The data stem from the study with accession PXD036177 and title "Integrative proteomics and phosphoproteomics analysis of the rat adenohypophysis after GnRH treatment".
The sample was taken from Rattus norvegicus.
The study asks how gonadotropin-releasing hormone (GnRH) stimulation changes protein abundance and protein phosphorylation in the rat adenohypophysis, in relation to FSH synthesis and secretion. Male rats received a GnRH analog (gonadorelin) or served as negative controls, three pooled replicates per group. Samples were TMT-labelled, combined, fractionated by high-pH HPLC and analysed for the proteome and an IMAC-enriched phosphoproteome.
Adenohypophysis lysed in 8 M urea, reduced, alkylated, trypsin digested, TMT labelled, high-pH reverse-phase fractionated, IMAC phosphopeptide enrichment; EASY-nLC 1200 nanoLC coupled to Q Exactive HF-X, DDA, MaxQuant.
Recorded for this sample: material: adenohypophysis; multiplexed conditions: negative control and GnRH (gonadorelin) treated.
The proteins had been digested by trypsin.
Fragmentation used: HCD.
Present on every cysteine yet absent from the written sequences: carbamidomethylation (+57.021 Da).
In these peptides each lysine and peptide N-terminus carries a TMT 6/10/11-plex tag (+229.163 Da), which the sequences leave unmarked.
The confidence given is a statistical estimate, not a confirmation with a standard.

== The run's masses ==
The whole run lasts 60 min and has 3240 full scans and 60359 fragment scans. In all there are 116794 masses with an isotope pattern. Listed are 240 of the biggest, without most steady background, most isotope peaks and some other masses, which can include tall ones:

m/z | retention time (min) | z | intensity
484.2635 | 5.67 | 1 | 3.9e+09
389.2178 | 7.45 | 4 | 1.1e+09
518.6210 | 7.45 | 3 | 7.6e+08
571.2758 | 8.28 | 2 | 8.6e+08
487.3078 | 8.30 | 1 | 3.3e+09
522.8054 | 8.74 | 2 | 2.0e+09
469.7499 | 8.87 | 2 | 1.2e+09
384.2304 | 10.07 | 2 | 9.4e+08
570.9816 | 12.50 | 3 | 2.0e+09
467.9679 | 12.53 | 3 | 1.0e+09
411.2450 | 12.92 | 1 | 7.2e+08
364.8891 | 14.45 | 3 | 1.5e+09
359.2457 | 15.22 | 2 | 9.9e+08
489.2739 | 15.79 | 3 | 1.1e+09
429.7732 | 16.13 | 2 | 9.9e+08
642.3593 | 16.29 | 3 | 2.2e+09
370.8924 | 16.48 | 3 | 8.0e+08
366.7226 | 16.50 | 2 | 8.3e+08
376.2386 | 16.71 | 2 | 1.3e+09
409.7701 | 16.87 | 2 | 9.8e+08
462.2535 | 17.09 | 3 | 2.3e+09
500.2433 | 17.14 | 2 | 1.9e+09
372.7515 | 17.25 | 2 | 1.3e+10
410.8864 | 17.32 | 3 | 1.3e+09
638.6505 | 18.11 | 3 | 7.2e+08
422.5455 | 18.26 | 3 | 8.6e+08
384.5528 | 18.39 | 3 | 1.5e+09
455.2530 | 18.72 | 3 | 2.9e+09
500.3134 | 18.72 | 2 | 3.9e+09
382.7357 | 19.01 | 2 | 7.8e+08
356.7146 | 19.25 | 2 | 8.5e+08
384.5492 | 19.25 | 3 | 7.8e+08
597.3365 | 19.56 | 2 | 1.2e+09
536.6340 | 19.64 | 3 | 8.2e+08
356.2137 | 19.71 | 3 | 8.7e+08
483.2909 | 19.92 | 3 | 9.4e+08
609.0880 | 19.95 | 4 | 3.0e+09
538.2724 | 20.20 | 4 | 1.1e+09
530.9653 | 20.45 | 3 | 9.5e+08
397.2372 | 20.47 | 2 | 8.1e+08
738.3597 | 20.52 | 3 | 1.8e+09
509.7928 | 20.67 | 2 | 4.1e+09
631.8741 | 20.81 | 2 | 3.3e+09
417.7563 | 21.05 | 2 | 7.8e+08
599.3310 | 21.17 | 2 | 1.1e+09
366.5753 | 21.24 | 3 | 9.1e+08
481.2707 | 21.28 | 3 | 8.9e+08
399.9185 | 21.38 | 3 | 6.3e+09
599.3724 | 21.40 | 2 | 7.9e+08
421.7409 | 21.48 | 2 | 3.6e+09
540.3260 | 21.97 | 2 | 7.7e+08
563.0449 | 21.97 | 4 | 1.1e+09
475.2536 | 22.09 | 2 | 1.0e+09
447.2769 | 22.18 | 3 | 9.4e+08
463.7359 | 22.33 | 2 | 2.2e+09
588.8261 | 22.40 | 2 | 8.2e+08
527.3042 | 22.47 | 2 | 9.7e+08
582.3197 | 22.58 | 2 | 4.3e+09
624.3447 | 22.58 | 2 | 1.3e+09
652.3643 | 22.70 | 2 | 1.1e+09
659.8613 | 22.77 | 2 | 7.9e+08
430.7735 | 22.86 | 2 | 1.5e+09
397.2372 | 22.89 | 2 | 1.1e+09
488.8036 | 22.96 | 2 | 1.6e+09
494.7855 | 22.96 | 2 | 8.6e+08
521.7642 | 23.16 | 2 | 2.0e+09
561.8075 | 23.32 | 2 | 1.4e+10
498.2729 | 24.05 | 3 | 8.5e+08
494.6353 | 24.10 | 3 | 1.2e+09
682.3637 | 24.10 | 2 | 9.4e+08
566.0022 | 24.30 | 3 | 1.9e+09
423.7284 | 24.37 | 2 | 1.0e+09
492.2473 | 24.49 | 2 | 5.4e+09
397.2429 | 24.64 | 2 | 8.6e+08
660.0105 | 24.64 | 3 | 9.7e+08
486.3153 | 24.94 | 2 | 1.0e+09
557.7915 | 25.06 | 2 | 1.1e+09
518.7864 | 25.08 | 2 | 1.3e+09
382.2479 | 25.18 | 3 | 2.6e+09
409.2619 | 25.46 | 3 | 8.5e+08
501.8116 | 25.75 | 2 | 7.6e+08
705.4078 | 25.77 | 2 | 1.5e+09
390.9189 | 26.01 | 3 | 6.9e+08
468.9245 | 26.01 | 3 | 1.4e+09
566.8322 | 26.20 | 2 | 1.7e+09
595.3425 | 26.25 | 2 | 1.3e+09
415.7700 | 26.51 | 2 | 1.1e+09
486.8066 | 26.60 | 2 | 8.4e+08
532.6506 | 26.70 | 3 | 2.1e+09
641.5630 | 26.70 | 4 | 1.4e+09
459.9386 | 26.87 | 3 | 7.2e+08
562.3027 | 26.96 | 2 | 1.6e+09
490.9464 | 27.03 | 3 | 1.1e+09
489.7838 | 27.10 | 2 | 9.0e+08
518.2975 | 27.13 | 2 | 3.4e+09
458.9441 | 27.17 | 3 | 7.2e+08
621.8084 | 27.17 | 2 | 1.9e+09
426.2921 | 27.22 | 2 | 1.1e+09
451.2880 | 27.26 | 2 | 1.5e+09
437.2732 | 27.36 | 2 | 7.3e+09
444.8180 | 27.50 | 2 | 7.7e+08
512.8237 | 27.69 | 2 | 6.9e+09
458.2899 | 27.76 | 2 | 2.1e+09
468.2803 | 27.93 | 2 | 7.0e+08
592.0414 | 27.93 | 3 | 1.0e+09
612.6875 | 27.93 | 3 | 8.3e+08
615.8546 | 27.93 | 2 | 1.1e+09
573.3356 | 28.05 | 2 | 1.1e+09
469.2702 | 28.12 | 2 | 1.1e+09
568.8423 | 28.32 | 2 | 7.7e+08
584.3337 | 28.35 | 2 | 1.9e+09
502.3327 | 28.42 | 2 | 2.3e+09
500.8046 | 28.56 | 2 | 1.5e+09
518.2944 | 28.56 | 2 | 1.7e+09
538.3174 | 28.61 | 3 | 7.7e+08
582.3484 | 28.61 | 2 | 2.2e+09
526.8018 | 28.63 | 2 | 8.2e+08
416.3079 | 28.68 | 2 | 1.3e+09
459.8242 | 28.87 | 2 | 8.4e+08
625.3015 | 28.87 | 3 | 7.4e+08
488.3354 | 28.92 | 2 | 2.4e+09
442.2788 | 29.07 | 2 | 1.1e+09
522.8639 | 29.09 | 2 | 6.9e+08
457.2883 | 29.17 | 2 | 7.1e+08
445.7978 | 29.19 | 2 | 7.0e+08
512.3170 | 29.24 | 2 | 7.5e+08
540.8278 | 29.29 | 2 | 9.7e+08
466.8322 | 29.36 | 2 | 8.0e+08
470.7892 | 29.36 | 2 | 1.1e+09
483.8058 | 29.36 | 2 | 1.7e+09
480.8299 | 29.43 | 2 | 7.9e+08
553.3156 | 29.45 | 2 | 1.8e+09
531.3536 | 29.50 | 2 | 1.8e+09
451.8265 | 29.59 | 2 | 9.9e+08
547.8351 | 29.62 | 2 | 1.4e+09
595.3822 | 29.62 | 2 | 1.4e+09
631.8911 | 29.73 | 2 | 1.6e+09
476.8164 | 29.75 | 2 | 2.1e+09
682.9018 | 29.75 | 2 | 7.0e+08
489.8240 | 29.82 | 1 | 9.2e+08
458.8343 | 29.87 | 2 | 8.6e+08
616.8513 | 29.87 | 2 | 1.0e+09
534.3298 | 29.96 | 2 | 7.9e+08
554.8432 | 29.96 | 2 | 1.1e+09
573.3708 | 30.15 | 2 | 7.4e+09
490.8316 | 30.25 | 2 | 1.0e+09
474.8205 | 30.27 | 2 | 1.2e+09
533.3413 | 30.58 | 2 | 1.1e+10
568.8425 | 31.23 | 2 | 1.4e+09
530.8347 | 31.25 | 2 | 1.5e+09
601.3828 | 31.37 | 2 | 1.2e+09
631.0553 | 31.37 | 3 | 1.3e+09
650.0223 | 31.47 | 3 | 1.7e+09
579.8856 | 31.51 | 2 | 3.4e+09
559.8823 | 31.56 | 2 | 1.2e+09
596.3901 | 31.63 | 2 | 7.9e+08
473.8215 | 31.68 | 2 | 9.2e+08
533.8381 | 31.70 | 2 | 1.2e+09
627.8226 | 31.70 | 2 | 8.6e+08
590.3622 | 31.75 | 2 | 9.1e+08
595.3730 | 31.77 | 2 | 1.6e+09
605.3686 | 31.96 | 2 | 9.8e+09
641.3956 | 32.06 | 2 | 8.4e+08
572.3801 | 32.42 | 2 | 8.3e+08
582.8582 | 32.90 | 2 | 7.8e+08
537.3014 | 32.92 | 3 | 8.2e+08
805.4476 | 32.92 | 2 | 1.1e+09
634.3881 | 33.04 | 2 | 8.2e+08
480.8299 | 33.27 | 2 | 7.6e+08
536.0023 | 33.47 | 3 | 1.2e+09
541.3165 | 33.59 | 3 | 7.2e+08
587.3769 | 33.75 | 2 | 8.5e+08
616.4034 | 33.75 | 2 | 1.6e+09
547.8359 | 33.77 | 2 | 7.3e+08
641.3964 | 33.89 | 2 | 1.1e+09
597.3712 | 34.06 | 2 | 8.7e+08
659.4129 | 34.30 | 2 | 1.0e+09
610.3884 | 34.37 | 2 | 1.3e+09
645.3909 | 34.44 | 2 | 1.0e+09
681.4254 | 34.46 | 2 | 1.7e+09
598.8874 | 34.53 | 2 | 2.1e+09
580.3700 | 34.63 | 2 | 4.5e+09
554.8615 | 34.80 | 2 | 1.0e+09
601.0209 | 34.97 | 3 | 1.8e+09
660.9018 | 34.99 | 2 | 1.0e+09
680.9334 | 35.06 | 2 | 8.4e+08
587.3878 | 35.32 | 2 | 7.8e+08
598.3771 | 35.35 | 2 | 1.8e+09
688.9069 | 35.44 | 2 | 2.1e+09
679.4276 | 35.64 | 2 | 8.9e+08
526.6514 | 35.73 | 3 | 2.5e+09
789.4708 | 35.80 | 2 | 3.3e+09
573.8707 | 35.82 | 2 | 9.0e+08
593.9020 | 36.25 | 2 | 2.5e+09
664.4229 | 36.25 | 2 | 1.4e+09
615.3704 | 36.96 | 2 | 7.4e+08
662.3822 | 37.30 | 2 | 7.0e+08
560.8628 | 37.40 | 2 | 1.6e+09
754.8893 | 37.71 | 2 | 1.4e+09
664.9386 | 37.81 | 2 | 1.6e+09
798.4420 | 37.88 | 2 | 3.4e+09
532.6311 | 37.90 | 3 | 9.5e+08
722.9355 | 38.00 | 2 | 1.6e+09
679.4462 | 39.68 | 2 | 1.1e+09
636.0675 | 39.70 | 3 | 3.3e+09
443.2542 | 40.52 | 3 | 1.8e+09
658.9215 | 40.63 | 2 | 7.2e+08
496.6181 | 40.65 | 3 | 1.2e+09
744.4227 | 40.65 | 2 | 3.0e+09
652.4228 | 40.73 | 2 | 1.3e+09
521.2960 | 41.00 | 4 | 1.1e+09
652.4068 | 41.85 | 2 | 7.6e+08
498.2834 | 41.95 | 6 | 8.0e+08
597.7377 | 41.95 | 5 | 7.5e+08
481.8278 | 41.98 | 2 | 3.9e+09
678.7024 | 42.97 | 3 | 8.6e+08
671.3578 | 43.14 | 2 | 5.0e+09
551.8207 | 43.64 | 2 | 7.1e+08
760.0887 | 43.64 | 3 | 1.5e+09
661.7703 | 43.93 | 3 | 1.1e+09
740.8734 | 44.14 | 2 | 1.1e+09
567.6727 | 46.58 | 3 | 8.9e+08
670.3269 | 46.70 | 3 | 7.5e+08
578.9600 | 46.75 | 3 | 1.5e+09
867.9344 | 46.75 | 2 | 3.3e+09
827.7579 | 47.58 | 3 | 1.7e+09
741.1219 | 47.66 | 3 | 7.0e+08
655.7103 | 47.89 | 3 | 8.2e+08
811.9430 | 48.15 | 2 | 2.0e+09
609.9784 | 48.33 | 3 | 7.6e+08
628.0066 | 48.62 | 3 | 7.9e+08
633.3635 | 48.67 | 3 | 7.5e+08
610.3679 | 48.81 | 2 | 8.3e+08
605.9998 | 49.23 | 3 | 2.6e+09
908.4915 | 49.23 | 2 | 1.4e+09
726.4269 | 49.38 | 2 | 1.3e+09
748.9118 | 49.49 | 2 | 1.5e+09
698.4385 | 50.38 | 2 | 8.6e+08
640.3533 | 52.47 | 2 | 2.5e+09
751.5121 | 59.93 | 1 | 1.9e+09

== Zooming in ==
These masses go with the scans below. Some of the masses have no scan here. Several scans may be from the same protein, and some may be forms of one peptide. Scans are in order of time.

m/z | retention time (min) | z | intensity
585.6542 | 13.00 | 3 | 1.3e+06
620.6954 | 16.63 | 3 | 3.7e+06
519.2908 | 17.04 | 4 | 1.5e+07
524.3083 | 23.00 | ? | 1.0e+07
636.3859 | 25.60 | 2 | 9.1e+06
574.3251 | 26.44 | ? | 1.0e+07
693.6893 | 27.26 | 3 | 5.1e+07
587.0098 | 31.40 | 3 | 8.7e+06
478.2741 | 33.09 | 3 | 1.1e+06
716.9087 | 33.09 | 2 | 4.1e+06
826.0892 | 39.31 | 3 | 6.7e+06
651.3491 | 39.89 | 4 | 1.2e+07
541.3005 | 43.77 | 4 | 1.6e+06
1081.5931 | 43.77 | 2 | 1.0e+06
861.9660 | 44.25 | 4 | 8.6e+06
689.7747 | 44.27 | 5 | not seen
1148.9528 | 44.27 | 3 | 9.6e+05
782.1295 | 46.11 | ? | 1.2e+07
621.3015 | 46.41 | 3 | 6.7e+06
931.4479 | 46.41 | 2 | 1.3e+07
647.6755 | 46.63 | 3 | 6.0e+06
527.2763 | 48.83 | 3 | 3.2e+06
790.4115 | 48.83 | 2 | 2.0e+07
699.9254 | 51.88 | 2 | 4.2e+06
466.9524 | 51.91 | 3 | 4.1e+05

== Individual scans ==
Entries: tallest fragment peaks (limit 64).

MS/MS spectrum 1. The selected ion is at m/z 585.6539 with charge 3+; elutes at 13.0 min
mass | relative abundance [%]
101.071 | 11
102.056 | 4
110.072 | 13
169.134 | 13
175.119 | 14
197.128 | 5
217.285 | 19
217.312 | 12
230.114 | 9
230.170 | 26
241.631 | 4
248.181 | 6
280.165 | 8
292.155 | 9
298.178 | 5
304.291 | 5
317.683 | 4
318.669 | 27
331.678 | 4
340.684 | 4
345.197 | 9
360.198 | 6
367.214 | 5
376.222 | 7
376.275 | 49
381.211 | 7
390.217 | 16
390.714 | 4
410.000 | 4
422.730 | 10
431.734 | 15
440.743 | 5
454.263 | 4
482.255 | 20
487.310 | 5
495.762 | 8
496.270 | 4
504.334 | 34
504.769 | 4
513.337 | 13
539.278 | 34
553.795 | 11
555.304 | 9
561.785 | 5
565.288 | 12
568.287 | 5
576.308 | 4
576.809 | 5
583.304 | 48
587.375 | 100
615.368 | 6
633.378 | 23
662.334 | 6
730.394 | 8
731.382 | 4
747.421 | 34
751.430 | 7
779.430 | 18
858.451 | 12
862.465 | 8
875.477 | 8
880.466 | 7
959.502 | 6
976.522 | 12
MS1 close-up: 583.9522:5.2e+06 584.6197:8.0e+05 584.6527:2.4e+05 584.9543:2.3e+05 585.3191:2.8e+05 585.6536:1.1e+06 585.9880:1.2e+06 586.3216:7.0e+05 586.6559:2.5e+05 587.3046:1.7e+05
Best hit: DHTPVTQNEQK 99%
Annotated peaks: y(1)+ = 376.275 | y(2)+ = 504.334 | y(3)+ = 633.378 | y(4)+ = 747.421 | y(5)+ = 875.477 | y(6)+ = 976.522 | b(1)+ = 345.197 | b(2)+ = 482.255 | b(2)++ = 241.631 | b(3)+ = 583.304 | b(3)++ = 292.155 | b(4)++ = 340.684 | b(5)+ = 779.430 | b(5)++ = 390.217 | b(6)+ = 880.466 | b(6)++ = 440.743 | b(7)++ = 504.769 | b(8)++ = 561.785 | y(2)-NH3+ = 487.310 | y(3)-H2O+ = 615.368 | y(4)-NH3+ = 730.394 | y(5)-NH3+ = 858.451 | y(6)-NH3+ = 959.502 | b(3)-H2O+ = 565.288 | b(4)-H2O++ = 331.678 | b(5)-H2O++ = 381.211 | b(6)-H2O+ = 862.465 | b(6)-H2O++ = 431.734 | b(7)-H2O++ = 495.762 | a(2)+ = 454.263 | a(3)+ = 555.304 | a(5)+ = 751.430 | PV-CO internal = 169.134 | PV internal = 197.128 | TQ internal = 230.114 | TPV-H2O internal = 280.165 | TPV internal = 298.178 | immonium Q = 101.071 | immonium E = 102.056 | immonium H = 110.072 | cleaved tag = 230.170

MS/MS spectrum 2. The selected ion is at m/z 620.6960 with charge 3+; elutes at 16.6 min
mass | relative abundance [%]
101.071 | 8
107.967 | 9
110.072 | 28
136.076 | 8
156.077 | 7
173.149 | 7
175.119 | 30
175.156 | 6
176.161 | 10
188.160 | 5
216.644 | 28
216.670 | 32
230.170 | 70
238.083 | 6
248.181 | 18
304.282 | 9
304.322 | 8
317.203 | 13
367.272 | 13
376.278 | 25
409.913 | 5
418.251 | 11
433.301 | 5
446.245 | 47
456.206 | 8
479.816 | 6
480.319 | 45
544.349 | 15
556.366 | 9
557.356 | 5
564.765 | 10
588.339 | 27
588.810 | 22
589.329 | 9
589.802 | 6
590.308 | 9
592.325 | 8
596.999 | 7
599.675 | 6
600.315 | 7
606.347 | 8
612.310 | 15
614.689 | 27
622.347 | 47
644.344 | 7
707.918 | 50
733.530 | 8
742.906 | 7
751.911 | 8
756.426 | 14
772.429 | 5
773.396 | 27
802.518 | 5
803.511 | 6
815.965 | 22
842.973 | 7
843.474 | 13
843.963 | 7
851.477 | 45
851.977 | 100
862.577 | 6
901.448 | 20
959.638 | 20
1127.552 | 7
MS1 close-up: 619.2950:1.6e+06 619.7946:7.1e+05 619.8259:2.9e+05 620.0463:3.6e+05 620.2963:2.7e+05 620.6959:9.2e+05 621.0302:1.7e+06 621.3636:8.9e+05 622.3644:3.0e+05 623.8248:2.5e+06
Best hit: SEPTEQPEKK 99%
Annotated peaks: y(1)+ = 376.278 | y(2)+ = 733.530 | y(2)++ = 367.272 | y(3)+ = 862.577 | y(4)+ = 959.638 | y(4)++ = 480.319 | y(5)++ = 544.349 | y(8)++ = 707.918 | y(9)++ = 772.429 | b(1)+ = 317.203 | b(2)+ = 446.245 | b(4)+ = 644.344 | b(5)+ = 773.396 | b(6)+ = 901.448 | b(8)+ = 1127.552 | b(9)++ = 742.906 | a(2)+ = 418.251 | parent-H2O+++ = 614.689 | immonium Q = 101.071 | cleaved tag = 230.170

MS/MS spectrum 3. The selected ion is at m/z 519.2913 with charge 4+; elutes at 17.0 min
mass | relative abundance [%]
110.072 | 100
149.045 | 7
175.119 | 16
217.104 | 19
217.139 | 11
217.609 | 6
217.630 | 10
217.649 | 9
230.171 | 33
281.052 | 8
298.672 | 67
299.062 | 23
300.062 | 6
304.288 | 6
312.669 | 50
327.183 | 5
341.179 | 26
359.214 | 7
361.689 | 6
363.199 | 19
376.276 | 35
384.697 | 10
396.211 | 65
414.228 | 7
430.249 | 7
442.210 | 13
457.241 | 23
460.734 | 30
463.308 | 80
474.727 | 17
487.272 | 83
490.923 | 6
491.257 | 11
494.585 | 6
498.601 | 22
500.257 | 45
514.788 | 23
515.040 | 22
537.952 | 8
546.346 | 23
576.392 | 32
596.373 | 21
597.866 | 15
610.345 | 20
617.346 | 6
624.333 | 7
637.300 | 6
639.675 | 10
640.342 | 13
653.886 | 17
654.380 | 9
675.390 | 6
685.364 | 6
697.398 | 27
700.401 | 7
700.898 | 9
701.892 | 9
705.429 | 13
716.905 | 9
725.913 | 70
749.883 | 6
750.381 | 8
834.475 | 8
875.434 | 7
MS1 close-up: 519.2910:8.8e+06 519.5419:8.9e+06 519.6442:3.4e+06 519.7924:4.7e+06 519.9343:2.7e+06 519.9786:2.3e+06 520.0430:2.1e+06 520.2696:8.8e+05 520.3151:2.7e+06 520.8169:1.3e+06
Best hit: EAGHGSDKEEISK 99%
Annotated peaks: y(1)+ = 376.276 | y(2)+ = 463.308 | y(3)+ = 576.392 | y(4)+ = 705.429 | y(5)+ = 834.475 | y(6)++ = 596.373 | y(7)++ = 653.886 | y(8)++ = 697.398 | y(9)++ = 725.913 | b(1)+ = 359.214 | b(2)+ = 430.249 | b(3)+ = 487.272 | b(4)+ = 624.333 | b(4)++ = 312.669 | b(5)++ = 341.179 | b(6)++ = 384.697 | b(7)++ = 442.210 | b(8)+++ = 414.228 | b(9)++ = 685.364 | b(9)+++ = 457.241 | b(10)++ = 749.883 | b(10)+++ = 500.257 | b(11)+++ = 537.952 | y(9)-H2O++ = 716.905 | b(6)-H2O+ = 750.381 | parent-H2O++++ = 514.788 | parent-NH3++++ = 515.040 | GSDK internal = 617.346 | immonium H = 110.072 | cleaved tag = 230.171

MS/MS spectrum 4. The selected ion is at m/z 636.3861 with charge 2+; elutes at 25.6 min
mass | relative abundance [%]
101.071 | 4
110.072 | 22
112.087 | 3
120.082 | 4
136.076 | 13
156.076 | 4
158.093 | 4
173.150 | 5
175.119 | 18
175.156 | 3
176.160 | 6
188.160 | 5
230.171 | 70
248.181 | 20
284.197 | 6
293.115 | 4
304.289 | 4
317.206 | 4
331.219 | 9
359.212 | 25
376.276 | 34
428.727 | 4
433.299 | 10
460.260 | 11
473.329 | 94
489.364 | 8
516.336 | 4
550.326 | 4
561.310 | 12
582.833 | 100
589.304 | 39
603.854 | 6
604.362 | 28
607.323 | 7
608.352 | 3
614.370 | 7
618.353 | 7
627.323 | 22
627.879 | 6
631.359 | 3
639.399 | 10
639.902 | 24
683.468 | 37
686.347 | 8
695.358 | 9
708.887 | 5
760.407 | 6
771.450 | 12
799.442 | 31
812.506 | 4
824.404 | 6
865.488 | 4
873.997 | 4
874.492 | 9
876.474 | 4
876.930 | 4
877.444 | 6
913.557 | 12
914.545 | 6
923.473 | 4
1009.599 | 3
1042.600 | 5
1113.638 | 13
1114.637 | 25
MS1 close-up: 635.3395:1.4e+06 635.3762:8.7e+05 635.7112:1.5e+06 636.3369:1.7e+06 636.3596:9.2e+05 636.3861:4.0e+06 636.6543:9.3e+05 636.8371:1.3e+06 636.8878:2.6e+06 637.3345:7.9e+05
Best hit: ETEPIPK 99%
Annotated peaks: y(1)+ = 376.276 | y(2)+ = 473.329 | y(4)+ = 683.468 | y(5)+ = 812.506 | y(6)+ = 913.557 | b(1)+ = 359.212 | b(2)+ = 460.260 | b(3)+ = 589.304 | b(5)+ = 799.442 | a(1)+ = 331.219 | a(3)+ = 561.310 | a(5)+ = 771.450 | cleaved tag = 230.171

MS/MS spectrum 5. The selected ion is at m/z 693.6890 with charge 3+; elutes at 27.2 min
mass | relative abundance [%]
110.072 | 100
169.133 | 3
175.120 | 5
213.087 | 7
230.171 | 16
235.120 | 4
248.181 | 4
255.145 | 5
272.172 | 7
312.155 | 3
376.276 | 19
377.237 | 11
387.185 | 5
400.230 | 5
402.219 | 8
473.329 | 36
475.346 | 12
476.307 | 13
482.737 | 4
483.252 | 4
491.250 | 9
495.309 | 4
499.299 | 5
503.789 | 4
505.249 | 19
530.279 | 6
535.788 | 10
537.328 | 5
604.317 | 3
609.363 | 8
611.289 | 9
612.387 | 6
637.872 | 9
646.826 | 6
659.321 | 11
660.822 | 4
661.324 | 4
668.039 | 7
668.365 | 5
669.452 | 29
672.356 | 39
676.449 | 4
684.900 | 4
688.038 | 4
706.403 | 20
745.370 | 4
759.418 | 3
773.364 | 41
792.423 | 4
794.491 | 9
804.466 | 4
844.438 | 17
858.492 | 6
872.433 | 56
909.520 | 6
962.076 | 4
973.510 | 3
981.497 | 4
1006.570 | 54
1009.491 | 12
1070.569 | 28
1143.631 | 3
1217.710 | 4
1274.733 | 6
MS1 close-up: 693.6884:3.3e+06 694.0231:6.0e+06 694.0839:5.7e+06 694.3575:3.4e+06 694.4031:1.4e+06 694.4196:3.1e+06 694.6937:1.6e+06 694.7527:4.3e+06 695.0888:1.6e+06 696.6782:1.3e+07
Best hit: GDQENVHPDVM(ox)LVQPR 99%
Annotated peaks: y(1)+ = 175.120 | y(2)+ = 272.172 | y(3)+ = 400.230 | y(4)+ = 499.299 | y(5)+ = 612.387 | y(6)+ = 759.418 | y(7)+ = 858.492 | y(8)+ = 973.510 | y(9)+ = 1070.569 | y(9)++ = 535.788 | y(10)++ = 604.317 | b(2)+ = 402.219 | b(3)+ = 530.279 | b(4)+ = 659.321 | b(5)+ = 773.364 | b(6)+ = 872.433 | b(7)+ = 1009.491 | b(7)++ = 505.249 | b(9)++ = 611.289 | b(10)++ = 660.822 | y(2)-NH3+ = 255.145 | y(7)-CH4SO+ = 794.491 | y(8)-CH4SO+ = 909.520 | y(9)-CH4SO+ = 1006.570 | y(9)-CH4SO++ = 503.789 | y(10)-CH4SO+ = 1143.631 | a(5)+ = 745.370 | a(6)+ = 844.438 | a(7)+ = 981.497 | parent-CH4SO+++ = 672.356 | PD internal = 213.087 | HP internal = 235.120 | PDV internal = 312.155 | immonium H = 110.072 | cleaved tag = 230.171 | b(10)++ M+1 = 661.324

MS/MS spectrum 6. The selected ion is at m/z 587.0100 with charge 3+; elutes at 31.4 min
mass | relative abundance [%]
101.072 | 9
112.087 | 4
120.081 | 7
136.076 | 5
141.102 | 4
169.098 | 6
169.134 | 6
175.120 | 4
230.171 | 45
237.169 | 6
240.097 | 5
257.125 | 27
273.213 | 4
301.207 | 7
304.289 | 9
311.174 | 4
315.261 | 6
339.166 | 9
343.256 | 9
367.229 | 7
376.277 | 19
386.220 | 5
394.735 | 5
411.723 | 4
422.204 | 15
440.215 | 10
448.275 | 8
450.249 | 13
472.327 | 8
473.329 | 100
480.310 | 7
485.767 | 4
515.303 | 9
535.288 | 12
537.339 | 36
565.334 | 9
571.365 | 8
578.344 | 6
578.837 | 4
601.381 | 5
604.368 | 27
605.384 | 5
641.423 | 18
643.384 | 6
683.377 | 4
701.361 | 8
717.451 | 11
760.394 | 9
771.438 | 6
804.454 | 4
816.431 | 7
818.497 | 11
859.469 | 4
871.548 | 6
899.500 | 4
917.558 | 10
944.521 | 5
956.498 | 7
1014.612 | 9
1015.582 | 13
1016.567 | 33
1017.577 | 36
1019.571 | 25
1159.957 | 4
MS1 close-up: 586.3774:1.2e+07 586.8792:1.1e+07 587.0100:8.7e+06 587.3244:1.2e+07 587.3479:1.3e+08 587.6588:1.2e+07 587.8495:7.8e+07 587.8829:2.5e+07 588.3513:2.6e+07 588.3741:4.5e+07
Best hit: HLYQQAFPAPK with an M+1 precursor 99%
Annotated peaks: y(1)+ = 376.277 | y(2)+ = 473.329 | y(2)++ = 237.169 | y(4)+ = 641.423 | b(1)+ = 367.229 | b(2)+ = 480.310 | b(3)+ = 643.384 | b(4)+ = 771.438 | b(4)++ = 386.220 | b(5)+ = 899.500 | b(5)++ = 450.249 | b(6)++ = 485.767 | immonium Q = 101.072 | immonium F = 120.081 | immonium Y = 136.076 | cleaved tag = 230.171

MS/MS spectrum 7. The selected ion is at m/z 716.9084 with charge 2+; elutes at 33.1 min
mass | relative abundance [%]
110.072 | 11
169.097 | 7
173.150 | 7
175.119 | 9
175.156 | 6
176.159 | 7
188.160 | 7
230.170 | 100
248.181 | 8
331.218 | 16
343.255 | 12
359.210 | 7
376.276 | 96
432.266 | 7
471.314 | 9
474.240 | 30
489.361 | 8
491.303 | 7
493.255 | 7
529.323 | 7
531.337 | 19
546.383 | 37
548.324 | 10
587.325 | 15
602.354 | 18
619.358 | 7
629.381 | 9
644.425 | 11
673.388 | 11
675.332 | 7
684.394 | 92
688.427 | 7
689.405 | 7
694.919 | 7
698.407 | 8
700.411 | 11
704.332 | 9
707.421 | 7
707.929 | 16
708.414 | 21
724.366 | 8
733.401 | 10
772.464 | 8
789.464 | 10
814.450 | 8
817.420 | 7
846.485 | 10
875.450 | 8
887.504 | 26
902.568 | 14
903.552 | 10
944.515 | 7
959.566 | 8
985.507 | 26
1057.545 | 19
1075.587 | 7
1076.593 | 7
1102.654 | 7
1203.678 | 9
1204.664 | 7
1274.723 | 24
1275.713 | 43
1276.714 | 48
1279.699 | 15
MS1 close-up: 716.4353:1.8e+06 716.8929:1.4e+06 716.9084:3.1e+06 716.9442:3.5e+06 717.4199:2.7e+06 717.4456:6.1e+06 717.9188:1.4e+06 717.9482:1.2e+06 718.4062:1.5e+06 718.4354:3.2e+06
Best hit: EDILNAGDK 99%
Annotated peaks: y(1)+ = 376.276 | y(2)+ = 491.303 | y(3)+ = 548.324 | y(4)+ = 619.358 | y(5)+ = 733.401 | y(6)+ = 846.485 | y(7)+ = 959.566 | b(1)+ = 359.210 | b(2)+ = 474.240 | b(3)+ = 587.325 | b(4)+ = 700.411 | b(5)+ = 814.450 | b(8)+ = 1057.545 | a(1)+ = 331.218 | cleaved tag = 230.170
Probable second peptide in the scan: TTVIQDGIK, 2+, precursor 716.94. Ions: b(2)+ = 432.266 | y(2)+ = 489.361 | b(3)+ = 531.337 | y(3)+ = 546.383 | y(5)+ = 789.464 | b(6)+ = 887.504

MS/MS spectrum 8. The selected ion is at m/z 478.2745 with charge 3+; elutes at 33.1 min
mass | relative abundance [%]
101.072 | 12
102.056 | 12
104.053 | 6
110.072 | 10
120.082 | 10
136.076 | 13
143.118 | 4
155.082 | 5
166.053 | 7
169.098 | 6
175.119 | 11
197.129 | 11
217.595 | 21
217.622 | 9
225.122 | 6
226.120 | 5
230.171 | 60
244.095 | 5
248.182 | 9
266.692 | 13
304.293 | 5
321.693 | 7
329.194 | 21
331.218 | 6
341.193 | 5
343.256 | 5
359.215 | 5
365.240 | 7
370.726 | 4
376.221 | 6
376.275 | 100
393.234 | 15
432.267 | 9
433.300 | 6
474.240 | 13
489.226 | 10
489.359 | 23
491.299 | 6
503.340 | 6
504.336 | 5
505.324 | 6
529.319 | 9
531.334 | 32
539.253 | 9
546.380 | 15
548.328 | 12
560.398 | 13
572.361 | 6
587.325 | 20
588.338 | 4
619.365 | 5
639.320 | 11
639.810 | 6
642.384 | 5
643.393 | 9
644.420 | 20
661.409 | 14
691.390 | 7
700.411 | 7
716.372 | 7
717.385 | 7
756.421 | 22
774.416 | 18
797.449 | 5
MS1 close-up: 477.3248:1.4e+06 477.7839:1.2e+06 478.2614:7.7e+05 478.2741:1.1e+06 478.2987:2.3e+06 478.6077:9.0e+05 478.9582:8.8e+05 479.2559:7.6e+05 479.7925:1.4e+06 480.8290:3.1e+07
The same neutral mass as scan 7, at another charge and at about the same time. Shared peaks include scan 7's b(1)+, b(2)+, b(3)+, b(4)+, y(1)+, y(2)+, y(3)+ and y(4)+.
Best hit: EDILNAGDK 98%
Annotated peaks: y(1)+ = 376.275 | y(2)+ = 491.299 | y(3)+ = 548.328 | y(4)+ = 619.365 | b(1)+ = 359.215 | b(2)+ = 474.240 | b(3)+ = 587.325 | b(4)+ = 700.411 | y(5)-NH3+ = 716.372 | a(1)+ = 331.218 | AGD internal = 244.095 | immonium E = 102.056 | cleaved tag = 230.171

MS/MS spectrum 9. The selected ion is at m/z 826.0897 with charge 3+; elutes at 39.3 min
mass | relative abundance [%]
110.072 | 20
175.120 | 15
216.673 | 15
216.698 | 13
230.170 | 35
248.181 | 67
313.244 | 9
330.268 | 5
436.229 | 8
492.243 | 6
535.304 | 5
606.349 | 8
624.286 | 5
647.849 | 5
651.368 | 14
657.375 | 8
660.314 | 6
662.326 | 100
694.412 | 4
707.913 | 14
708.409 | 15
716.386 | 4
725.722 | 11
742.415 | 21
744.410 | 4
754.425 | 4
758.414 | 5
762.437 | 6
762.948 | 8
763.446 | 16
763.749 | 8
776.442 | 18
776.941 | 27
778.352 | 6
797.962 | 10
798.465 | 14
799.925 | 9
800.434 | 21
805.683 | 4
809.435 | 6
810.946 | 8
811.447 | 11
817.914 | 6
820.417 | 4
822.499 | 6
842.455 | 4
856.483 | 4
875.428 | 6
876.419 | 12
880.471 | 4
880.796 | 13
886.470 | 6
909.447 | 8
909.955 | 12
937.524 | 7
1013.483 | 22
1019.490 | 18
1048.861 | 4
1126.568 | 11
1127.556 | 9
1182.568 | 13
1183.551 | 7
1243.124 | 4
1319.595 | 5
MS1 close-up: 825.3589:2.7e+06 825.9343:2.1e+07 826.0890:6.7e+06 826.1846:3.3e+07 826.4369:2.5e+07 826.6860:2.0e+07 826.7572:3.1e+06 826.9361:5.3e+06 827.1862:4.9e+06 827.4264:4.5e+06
Best hit: AADAVTQISAHYGSVQEICAR 90%
Annotated peaks: y(1)+ = 175.120 | y(7)+ = 875.428 | y(9)+ = 1019.490 | y(10)+ = 1182.568 | y(11)+ = 1319.595 | y(11)++ = 660.314 | b(5)+ = 657.375 | b(6)+ = 758.414 | b(7)+ = 886.470 | b(11)++ = 647.849 | parent-NH3+++ = 820.417 | immonium H = 110.072 | cleaved tag = 230.170

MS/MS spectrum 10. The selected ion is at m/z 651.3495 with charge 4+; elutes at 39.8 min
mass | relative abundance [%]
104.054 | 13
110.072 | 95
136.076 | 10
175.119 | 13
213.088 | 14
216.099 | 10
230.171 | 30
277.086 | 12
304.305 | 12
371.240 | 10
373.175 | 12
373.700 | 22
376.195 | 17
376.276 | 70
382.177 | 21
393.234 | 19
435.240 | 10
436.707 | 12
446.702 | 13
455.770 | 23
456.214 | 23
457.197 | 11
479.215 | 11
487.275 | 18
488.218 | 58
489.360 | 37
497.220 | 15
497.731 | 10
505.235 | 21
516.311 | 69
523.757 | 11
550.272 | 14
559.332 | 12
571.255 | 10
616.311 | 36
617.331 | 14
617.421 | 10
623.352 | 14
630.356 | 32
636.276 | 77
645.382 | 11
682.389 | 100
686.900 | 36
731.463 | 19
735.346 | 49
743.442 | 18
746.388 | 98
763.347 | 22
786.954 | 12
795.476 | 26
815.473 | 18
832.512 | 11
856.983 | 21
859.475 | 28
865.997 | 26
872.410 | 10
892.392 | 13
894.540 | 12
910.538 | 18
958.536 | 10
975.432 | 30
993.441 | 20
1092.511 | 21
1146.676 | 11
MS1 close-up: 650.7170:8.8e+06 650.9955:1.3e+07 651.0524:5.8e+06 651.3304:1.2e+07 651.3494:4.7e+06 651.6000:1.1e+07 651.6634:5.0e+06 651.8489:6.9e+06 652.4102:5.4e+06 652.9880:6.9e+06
Best hit: TLDKDPMLLSGTHVMEGSGR 99%
Annotated peaks: y(1)+ = 175.119 | y(4)+ = 376.195 | y(5)+ = 505.235 | y(6)+ = 636.276 | y(7)+ = 735.346 | y(8)+ = 872.410 | y(8)++ = 436.707 | y(11)+++ = 373.175 | b(3)+ = 559.332 | b(5)++ = 516.311 | b(7)++ = 630.356 | b(8)++ = 686.900 | b(9)++ = 743.442 | b(10)++ = 786.954 | b(11)++ = 815.473 | b(12)++ = 865.997 | b(13)+++ = 623.352 | y(5)-NH3+ = 488.218 | b(12)-H2O++ = 856.983 | DP internal = 213.088 | HVME internal = 497.220 | immonium M = 104.054 | immonium H = 110.072 | cleaved tag = 230.171
Probable second peptide in the scan: GAEEM(ox)ETVIPVDIM(ox)R, 3+, precursor 651.00. Ions: y(3)+ = 435.240 | b(3)+ = 487.275 | b(4)+ = 616.311 | y(6)+ = 746.388 | b(5)+ = 763.347 | y(7)+ = 859.475 | b(6)+ = 892.392 | y(8)+ = 958.536 | b(7)+ = 993.441 | b(8)+ = 1092.511

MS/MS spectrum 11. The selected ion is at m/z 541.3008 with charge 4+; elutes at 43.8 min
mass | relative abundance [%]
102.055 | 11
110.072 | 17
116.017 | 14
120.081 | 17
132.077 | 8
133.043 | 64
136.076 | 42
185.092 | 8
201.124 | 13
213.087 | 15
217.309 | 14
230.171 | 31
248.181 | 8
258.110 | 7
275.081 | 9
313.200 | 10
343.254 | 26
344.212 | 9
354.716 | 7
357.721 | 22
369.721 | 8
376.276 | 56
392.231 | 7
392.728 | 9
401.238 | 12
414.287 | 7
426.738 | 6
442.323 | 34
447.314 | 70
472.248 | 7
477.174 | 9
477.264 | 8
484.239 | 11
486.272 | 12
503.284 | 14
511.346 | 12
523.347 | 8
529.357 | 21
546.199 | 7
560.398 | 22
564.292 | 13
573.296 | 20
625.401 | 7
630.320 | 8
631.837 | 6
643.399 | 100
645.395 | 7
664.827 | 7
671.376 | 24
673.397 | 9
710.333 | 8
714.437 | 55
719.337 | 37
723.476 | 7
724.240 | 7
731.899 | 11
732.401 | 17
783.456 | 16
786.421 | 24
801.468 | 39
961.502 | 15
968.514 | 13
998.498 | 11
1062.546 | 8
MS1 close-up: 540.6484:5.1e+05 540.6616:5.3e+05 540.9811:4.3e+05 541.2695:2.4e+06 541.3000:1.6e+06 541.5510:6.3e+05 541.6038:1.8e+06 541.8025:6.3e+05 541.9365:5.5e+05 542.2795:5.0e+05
Best hit: LAEENPDLQEAYIAK 99%
Annotated peaks: y(1)+ = 376.276 | y(2)+ = 447.314 | y(3)+ = 560.398 | b(1)+ = 343.254 | b(2)+ = 414.287 | b(5)+ = 786.421 | b(7)+ = 998.498 | immonium E = 102.055 | immonium Y = 136.076 | cleaved tag = 230.171

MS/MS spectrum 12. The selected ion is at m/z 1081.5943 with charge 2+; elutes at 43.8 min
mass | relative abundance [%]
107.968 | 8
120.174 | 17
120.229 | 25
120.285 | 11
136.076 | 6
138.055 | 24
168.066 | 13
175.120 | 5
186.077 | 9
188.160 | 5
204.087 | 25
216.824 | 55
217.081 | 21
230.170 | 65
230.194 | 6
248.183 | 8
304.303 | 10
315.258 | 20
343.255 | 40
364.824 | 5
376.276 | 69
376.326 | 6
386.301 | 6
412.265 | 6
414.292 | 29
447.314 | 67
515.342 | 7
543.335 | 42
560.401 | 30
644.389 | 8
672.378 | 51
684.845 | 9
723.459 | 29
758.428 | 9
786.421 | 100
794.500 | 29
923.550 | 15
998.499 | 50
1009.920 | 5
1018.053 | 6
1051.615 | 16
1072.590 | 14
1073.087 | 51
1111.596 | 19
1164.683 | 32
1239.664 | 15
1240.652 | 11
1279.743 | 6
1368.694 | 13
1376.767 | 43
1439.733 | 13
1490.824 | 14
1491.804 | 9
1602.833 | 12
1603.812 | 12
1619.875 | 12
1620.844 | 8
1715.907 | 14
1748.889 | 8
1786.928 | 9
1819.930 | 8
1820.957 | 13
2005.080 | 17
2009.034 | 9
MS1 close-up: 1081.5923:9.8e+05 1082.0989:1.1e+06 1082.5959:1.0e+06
Same neutral mass as scan 11, at another charge and at about the same time. Recurring here: scan 11's b(1)+, b(2)+, b(5)+, b(7)+, y(1)+, y(2)+ and y(3)+.
Best hit: LAEENPDLQEAYIAK 99%
Annotated peaks: y(1)+ = 376.276 | y(2)+ = 447.314 | y(3)+ = 560.401 | y(4)+ = 723.459 | y(5)+ = 794.500 | y(6)+ = 923.550 | y(7)+ = 1051.615 | y(8)+ = 1164.683 | y(10)+ = 1376.767 | y(11)+ = 1490.824 | y(12)+ = 1619.875 | y(13)+ = 1748.889 | y(14)+ = 1819.930 | b(1)+ = 343.255 | b(2)+ = 414.292 | b(3)+ = 543.335 | b(4)+ = 672.378 | b(5)+ = 786.421 | b(7)+ = 998.499 | b(8)+ = 1111.596 | b(9)+ = 1239.664 | b(10)+ = 1368.694 | b(11)+ = 1439.733 | b(14)+ = 1786.928 | y(12)-NH3+ = 1602.833 | a(1)+ = 315.258 | a(2)+ = 386.301 | a(3)+ = 515.342 | a(5)+ = 758.428 | parent-H2O++ = 1072.590 | parent-NH3++ = 1073.087 | immonium Y = 136.076 | cleaved tag = 230.170

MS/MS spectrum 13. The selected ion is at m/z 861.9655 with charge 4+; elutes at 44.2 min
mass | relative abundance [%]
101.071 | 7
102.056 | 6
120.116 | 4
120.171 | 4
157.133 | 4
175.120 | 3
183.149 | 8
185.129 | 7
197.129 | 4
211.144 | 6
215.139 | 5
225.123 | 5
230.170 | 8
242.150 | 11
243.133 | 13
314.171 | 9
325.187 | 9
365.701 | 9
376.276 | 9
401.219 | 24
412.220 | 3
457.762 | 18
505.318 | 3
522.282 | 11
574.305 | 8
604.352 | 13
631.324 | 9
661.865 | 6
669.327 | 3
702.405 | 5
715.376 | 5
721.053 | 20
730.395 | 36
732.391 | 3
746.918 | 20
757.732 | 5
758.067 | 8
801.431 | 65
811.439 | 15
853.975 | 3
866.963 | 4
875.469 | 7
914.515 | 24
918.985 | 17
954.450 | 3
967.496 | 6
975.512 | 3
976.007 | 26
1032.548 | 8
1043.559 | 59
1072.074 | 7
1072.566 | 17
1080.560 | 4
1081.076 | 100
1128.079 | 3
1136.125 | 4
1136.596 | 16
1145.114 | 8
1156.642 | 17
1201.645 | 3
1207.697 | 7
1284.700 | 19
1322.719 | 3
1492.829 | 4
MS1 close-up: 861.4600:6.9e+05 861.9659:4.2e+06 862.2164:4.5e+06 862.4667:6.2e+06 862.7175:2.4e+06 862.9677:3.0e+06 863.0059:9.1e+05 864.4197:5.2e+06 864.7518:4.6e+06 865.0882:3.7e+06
Best hit: TQDGVALEIQPLNSQEGLDSEEKEK 99%
Annotated peaks: y(1)+ = 376.276 | y(2)+ = 505.318 | y(6)+ = 1207.697 | y(6)++ = 604.352 | y(7)+ = 1322.719 | y(7)++ = 661.865 | y(9)+ = 1492.829 | y(9)++ = 746.918 | y(10)++ = 811.439 | y(11)++ = 875.469 | y(12)++ = 918.985 | y(13)++ = 976.007 | y(14)++ = 1032.548 | y(15)++ = 1081.076 | y(15)+++ = 721.053 | y(16)++ = 1145.114 | y(17)++ = 1201.645 | b(3)+ = 574.305 | b(4)+ = 631.324 | b(5)+ = 730.395 | b(6)+ = 801.431 | b(7)+ = 914.515 | b(8)+ = 1043.559 | b(9)+ = 1156.642 | b(10)+ = 1284.700 | y(11)-NH3++ = 866.963 | y(13)-NH3++ = 967.496 | y(15)-H2O++ = 1072.074 | y(15)-NH3++ = 1072.566 | y(16)-NH3++ = 1136.596 | AL-CO internal = 157.133 | PL-CO internal = 183.149 | AL internal = 185.129 | PL internal = 211.144 | LE-CO internal = 215.139 | LE-H2O internal = 225.123 | IQ internal = 242.150 | LE internal = 243.133 | ALE internal = 314.171 | PLN internal = 325.187 | PLNS internal = 412.220 | immonium Q = 101.071 | immonium E = 102.056 | cleaved tag = 230.170

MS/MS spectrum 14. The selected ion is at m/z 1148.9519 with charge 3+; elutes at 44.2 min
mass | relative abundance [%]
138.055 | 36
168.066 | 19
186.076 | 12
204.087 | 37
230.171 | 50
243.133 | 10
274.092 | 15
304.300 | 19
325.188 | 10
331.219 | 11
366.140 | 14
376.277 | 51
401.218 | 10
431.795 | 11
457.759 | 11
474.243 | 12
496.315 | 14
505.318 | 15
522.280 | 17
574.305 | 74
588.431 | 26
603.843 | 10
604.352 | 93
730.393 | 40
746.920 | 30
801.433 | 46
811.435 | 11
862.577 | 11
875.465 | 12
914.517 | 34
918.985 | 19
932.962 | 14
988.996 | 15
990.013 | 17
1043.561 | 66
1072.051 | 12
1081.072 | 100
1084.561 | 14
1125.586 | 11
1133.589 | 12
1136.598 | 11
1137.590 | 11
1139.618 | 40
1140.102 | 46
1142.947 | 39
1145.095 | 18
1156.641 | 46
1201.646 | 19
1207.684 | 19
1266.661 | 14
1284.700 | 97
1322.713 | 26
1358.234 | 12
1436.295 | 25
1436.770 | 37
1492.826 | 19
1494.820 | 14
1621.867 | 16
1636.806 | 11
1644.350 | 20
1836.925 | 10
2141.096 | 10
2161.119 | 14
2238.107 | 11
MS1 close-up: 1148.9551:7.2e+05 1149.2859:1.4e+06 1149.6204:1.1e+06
The same neutral mass as scan 13, in a different charge state and at about the same time. Shared peaks include that scan's y(9)+, y(9)++, y(10)++, y(11)++, y(12)++, y(15)++, y(16)++ and y(17)++.
Best hit: TQDGVALEIQPLNSQEGLDSEEKEK 99%
Annotated peaks: y(1)+ = 376.277 | y(2)+ = 505.318 | y(3)+ = 862.577 | y(3)++ = 431.795 | y(4)++ = 496.315 | y(6)+ = 1207.684 | y(6)++ = 604.352 | y(7)+ = 1322.713 | y(9)+ = 1492.826 | y(9)++ = 746.920 | y(10)+ = 1621.867 | y(10)++ = 811.435 | y(11)++ = 875.465 | y(12)+ = 1836.925 | y(12)++ = 918.985 | y(15)+ = 2161.119 | y(15)++ = 1081.072 | y(16)++ = 1145.095 | y(17)++ = 1201.646 | y(20)++ = 1358.234 | y(22)++ = 1436.295 | b(1)+ = 331.219 | b(3)+ = 574.305 | b(5)+ = 730.393 | b(6)+ = 801.433 | b(7)+ = 914.517 | b(8)+ = 1043.561 | b(9)+ = 1156.641 | b(10)+ = 1284.700 | b(12)+ = 1494.820 | b(19)+ = 2238.107 | y(15)-H2O++ = 1072.051 | y(16)-NH3++ = 1136.598 | b(9)-NH3+ = 1139.618 | parent-H2O+++ = 1142.947 | LE internal = 243.133 | PLN internal = 325.188 | cleaved tag = 230.171

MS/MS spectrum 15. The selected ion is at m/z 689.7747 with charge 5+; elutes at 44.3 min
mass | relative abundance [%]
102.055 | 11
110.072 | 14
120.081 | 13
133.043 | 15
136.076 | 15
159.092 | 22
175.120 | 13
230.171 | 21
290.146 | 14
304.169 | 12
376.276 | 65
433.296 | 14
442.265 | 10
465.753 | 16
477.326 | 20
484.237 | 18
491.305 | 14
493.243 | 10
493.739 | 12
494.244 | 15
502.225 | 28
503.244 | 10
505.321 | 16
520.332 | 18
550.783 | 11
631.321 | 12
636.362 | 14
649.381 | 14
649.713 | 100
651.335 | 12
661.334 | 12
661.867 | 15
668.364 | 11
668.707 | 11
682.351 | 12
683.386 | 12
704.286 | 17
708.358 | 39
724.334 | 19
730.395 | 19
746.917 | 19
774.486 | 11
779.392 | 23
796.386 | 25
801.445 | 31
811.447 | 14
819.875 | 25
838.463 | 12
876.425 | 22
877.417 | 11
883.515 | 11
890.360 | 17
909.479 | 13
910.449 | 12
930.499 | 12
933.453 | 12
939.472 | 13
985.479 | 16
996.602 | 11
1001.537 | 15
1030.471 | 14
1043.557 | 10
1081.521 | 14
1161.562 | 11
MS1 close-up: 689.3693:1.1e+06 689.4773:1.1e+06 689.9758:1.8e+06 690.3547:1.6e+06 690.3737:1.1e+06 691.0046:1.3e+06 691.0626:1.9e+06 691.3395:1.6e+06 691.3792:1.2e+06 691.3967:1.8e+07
The same neutral mass as scan 14, in a different charge state and at about the same time. Recurring here: scan 14's b(5)+, b(6)+, b(8)+, y(1)+, y(2)+, y(9)++ and y(10)++.
Best hit: TQDGVALEIQPLNSQEGLDSEEKEK 90%
Annotated peaks: y(1)+ = 376.276 | y(2)+ = 505.321 | y(7)++ = 661.867 | y(9)++ = 746.917 | y(10)++ = 811.447 | b(4)+ = 631.321 | b(5)+ = 730.395 | b(6)+ = 801.445 | b(8)+ = 1043.557 | immonium E = 102.055 | cleaved tag = 230.171

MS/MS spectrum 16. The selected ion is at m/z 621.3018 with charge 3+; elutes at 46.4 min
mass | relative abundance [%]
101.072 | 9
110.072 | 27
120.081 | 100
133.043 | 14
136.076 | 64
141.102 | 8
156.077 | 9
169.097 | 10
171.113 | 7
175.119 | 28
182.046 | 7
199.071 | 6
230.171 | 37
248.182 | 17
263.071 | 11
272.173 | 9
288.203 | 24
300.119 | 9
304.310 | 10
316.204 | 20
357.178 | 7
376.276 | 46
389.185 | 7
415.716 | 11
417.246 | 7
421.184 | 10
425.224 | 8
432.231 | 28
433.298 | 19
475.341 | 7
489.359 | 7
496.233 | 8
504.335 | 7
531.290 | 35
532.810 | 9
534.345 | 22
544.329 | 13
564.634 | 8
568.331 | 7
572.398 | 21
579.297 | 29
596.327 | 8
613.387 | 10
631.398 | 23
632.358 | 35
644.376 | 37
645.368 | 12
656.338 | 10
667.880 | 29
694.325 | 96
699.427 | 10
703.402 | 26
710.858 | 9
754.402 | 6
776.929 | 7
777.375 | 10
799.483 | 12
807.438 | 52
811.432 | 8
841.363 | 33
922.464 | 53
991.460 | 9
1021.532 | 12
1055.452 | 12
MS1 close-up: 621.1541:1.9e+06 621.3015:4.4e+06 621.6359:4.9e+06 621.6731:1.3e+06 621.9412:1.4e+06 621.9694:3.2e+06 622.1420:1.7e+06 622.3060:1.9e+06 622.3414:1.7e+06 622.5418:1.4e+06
Best hit: SDFDM(ox)VDYLNELR 99%
Annotated peaks: y(1)+ = 175.119 | y(2)+ = 288.203 | y(3)+ = 417.246 | y(4)+ = 531.290 | y(5)+ = 644.376 | y(6)+ = 807.438 | y(7)+ = 922.464 | y(8)+ = 1021.532 | b(2)+ = 432.231 | b(3)+ = 579.297 | b(4)+ = 694.325 | b(5)+ = 841.363 | b(7)+ = 1055.452 | b(7)-CH4SO+ = 991.460 | DM(ox) internal = 263.071 | LNE internal = 357.178 | immonium F = 120.081 | immonium Y = 136.076 | cleaved tag = 230.171

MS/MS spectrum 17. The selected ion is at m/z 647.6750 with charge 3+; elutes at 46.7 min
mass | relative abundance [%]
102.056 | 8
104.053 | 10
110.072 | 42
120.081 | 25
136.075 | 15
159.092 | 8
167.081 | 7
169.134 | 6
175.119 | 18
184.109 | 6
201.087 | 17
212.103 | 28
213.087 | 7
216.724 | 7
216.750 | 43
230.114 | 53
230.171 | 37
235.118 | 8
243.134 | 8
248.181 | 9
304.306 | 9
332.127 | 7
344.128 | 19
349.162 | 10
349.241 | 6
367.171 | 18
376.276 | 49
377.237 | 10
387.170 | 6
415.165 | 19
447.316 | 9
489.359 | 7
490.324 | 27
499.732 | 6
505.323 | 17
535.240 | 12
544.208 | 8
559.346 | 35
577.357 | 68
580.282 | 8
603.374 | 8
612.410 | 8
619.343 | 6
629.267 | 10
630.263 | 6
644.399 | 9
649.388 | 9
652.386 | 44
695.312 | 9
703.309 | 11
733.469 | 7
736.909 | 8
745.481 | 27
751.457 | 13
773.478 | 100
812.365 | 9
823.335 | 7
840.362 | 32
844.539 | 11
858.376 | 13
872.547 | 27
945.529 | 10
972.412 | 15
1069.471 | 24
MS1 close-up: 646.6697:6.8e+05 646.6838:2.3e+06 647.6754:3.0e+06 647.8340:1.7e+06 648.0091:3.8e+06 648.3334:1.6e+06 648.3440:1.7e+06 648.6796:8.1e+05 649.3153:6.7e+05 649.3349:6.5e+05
Best hit: FLSPVVPNYDNVHPN 99%
Annotated peaks: y(2)+ = 230.114 | y(3)+ = 367.171 | y(5)+ = 580.282 | y(6)+ = 695.312 | y(7)+ = 858.376 | y(8)+ = 972.412 | y(9)+ = 1069.471 | y(9)++ = 535.240 | b(1)+ = 377.237 | b(2)+ = 490.324 | b(3)+ = 577.357 | b(5)+ = 773.478 | b(6)+ = 872.547 | y(2)-H2O+ = 212.103 | y(2)-NH3+ = 213.087 | y(3)-H2O+ = 349.162 | y(7)-H2O+ = 840.362 | b(3)-H2O+ = 559.346 | a(1)+ = 349.241 | a(5)+ = 745.481 | HP internal = 235.118 | PNYDNV internal = 703.309 | immonium H = 110.072 | immonium F = 120.081 | immonium Y = 136.075 | cleaved tag = 230.171

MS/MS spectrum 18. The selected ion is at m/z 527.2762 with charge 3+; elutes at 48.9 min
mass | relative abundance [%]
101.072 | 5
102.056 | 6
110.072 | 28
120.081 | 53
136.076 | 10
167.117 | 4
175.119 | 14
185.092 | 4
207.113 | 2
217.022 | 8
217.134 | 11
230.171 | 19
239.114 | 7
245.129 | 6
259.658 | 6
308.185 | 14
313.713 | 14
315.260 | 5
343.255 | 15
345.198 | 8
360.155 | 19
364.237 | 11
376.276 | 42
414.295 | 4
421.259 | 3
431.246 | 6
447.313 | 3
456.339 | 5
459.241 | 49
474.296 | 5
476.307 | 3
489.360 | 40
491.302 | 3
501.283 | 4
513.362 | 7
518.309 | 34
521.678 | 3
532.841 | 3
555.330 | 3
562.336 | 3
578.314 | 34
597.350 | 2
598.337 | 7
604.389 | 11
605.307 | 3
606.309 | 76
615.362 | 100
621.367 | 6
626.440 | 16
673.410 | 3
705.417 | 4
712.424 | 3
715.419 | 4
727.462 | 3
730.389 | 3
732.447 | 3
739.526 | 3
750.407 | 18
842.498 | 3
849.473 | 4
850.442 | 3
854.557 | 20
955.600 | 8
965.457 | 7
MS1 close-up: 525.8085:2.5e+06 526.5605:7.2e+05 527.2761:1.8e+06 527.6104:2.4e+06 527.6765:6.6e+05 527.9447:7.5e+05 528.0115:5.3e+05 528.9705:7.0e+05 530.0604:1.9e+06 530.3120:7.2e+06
Best hit: DNFPFDPPFVR 99%
Annotated peaks: y(1)+ = 175.119 | y(3)+ = 421.259 | y(4)+ = 518.309 | y(4)++ = 259.658 | y(5)+ = 615.362 | y(5)++ = 308.185 | y(6)+ = 730.389 | b(1)+ = 345.198 | b(2)+ = 459.241 | b(3)+ = 606.309 | b(6)+ = 965.457 | y(4)-NH3+ = 501.283 | y(5)-NH3+ = 598.337 | a(2)+ = 431.246 | a(3)+ = 578.314 | FP-CO internal = 217.134 | FP internal = 245.129 | PFD internal = 360.155 | immonium F = 120.081 | cleaved tag = 230.171
Probable second peptide in the scan: IMFEVQDLK, 3+, precursor 527.64. Ions: y(1)+ = 376.276 | b(2)+ = 474.296 | y(2)+ = 489.360 | y(3)+ = 604.389 | b(3)+ = 621.367 | y(4)+ = 732.447 | b(4)+ = 750.407 | b(5)+ = 849.473

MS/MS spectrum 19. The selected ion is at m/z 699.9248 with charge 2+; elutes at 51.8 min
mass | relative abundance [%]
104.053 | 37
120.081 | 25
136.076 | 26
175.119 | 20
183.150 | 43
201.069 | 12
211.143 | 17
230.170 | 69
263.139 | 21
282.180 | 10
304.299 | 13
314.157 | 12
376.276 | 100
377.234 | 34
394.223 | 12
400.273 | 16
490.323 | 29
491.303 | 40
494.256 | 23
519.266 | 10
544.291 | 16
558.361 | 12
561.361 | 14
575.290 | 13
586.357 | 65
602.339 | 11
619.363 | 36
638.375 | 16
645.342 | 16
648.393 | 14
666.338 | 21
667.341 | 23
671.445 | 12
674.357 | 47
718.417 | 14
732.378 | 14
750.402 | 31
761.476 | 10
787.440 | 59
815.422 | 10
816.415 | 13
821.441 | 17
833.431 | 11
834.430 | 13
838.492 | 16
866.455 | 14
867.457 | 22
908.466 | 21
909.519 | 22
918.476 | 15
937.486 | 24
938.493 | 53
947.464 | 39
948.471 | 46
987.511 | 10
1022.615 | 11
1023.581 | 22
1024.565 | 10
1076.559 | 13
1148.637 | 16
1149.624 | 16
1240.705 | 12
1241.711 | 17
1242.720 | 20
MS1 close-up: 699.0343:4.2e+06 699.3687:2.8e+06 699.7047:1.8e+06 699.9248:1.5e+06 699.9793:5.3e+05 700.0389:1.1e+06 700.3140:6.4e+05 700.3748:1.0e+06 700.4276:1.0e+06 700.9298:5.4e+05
Best hit: FLASIFDK 99%
Annotated peaks: y(1)+ = 376.276 | y(2)+ = 491.303 | y(3)+ = 638.375 | y(5)+ = 838.492 | y(6)+ = 909.519 | y(7)+ = 1022.615 | b(1)+ = 377.234 | b(2)+ = 490.323 | b(3)+ = 561.361 | b(4)+ = 648.393 | b(5)+ = 761.476 | b(7)+ = 1023.581 | immonium F = 120.081 | cleaved tag = 230.170

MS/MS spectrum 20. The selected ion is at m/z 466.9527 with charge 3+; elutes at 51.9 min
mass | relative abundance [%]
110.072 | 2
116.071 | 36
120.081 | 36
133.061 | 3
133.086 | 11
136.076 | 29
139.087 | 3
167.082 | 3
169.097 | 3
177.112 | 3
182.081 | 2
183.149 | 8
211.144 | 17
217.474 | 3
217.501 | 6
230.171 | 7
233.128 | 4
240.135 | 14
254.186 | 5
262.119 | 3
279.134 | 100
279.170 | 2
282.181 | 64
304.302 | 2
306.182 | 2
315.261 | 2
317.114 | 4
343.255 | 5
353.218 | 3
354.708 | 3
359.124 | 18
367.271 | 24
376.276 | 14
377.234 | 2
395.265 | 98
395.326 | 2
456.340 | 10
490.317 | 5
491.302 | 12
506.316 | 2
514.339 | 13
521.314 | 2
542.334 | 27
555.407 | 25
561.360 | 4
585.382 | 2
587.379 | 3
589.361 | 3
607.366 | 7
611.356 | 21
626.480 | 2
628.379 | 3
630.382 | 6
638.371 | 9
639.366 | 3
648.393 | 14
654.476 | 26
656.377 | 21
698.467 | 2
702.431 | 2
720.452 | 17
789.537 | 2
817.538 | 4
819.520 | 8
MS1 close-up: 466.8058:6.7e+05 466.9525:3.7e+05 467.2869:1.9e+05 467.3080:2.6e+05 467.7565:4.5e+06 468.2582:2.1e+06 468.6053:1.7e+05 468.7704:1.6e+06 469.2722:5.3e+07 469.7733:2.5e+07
Same neutral mass as scan 19, in a different charge state and at about the same time. Shared peaks include that scan's b(1)+, b(3)+, b(4)+, y(1)+, y(2)+ and y(3)+.
Best hit: FLASIFDK 90%
Annotated peaks: y(1)+ = 376.276 | y(2)+ = 491.302 | y(3)+ = 638.371 | b(1)+ = 377.234 | b(3)+ = 561.360 | b(4)+ = 648.393 | b(4)-H2O+ = 630.382 | immonium F = 120.081 | cleaved tag = 230.171

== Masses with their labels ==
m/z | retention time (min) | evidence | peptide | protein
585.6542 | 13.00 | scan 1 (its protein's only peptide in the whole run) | DHTPVTQNEQK | Setdb2 (rests on one peptide)
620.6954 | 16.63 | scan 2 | SEPTEQPEKK | Atl1
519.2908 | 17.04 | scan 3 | EAGHGSDKEEISK | Atp2b4
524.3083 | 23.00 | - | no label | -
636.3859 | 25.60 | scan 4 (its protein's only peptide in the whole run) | ETEPIPK | Trio (rests on one peptide)
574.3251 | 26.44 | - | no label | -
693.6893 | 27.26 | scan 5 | GDQENVHPDVM(ox)LVQPR | Kpnb1
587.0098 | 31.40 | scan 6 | HLYQQAFPAPK with an M+1 precursor | Atl1
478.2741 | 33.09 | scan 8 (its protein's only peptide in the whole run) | EDILNAGDK | Nsmce4a (rests on one peptide)
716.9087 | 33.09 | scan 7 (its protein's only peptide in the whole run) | EDILNAGDK | Nsmce4a (rests on one peptide)
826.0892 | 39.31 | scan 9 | AADAVTQISAHYGSVQEICAR | Atp2b4
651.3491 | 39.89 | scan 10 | TLDKDPMLLSGTHVMEGSGR | Atp2b4
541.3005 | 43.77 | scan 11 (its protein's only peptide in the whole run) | LAEENPDLQEAYIAK | Gdap1 (rests on one peptide)
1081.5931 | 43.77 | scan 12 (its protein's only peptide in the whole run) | LAEENPDLQEAYIAK | Gdap1 (rests on one peptide)
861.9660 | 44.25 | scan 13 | TQDGVALEIQPLNSQEGLDSEEKEK | Atp2b4
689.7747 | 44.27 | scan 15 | TQDGVALEIQPLNSQEGLDSEEKEK | Atp2b4
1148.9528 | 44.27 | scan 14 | TQDGVALEIQPLNSQEGLDSEEKEK | Atp2b4
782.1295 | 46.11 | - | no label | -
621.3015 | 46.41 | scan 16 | SDFDM(ox)VDYLNELR | Kpnb1
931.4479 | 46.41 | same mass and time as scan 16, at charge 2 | SDFDM(ox)VDYLNELR | Kpnb1
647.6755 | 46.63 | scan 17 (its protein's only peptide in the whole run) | FLSPVVPNYDNVHPN | Eif3l (rests on one peptide)
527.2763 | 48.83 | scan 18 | DNFPFDPPFVR | Ube2q2l
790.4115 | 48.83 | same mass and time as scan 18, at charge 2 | DNFPFDPPFVR | Ube2q2l
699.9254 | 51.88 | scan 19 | FLASIFDK | Ube2q2l
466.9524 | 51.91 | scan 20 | FLASIFDK | Ube2q2l

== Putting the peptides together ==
- Scans 2 and 6: 2 peptides of Atlastin-1 (Atl1, Q6PST4). These scans cover residues 536-556 of its 558 residues.
- Scans 3, 9, 10, 13, 14 and 15: 4 peptides of Plasma membrane calcium-transporting ATPase 4 (Atp2b4, Q64542). These scans cover residues 37-57, 249-268, 315-339 and 1059-1071 of its 1203 residues.
- Scans 5 and 16: 2 peptides of Importin subunit beta-1 (Kpnb1, P52296). These scans cover residues 749-761 and 777-792 of its 875 residues.
- Scans 18, 19 and 20: 2 peptides of Ubiquitin-conjugating enzyme E2 Q2 (Ube2q2l, A6JZZ5). These scans cover residues 11-18 and 273-283 of its 372 residues.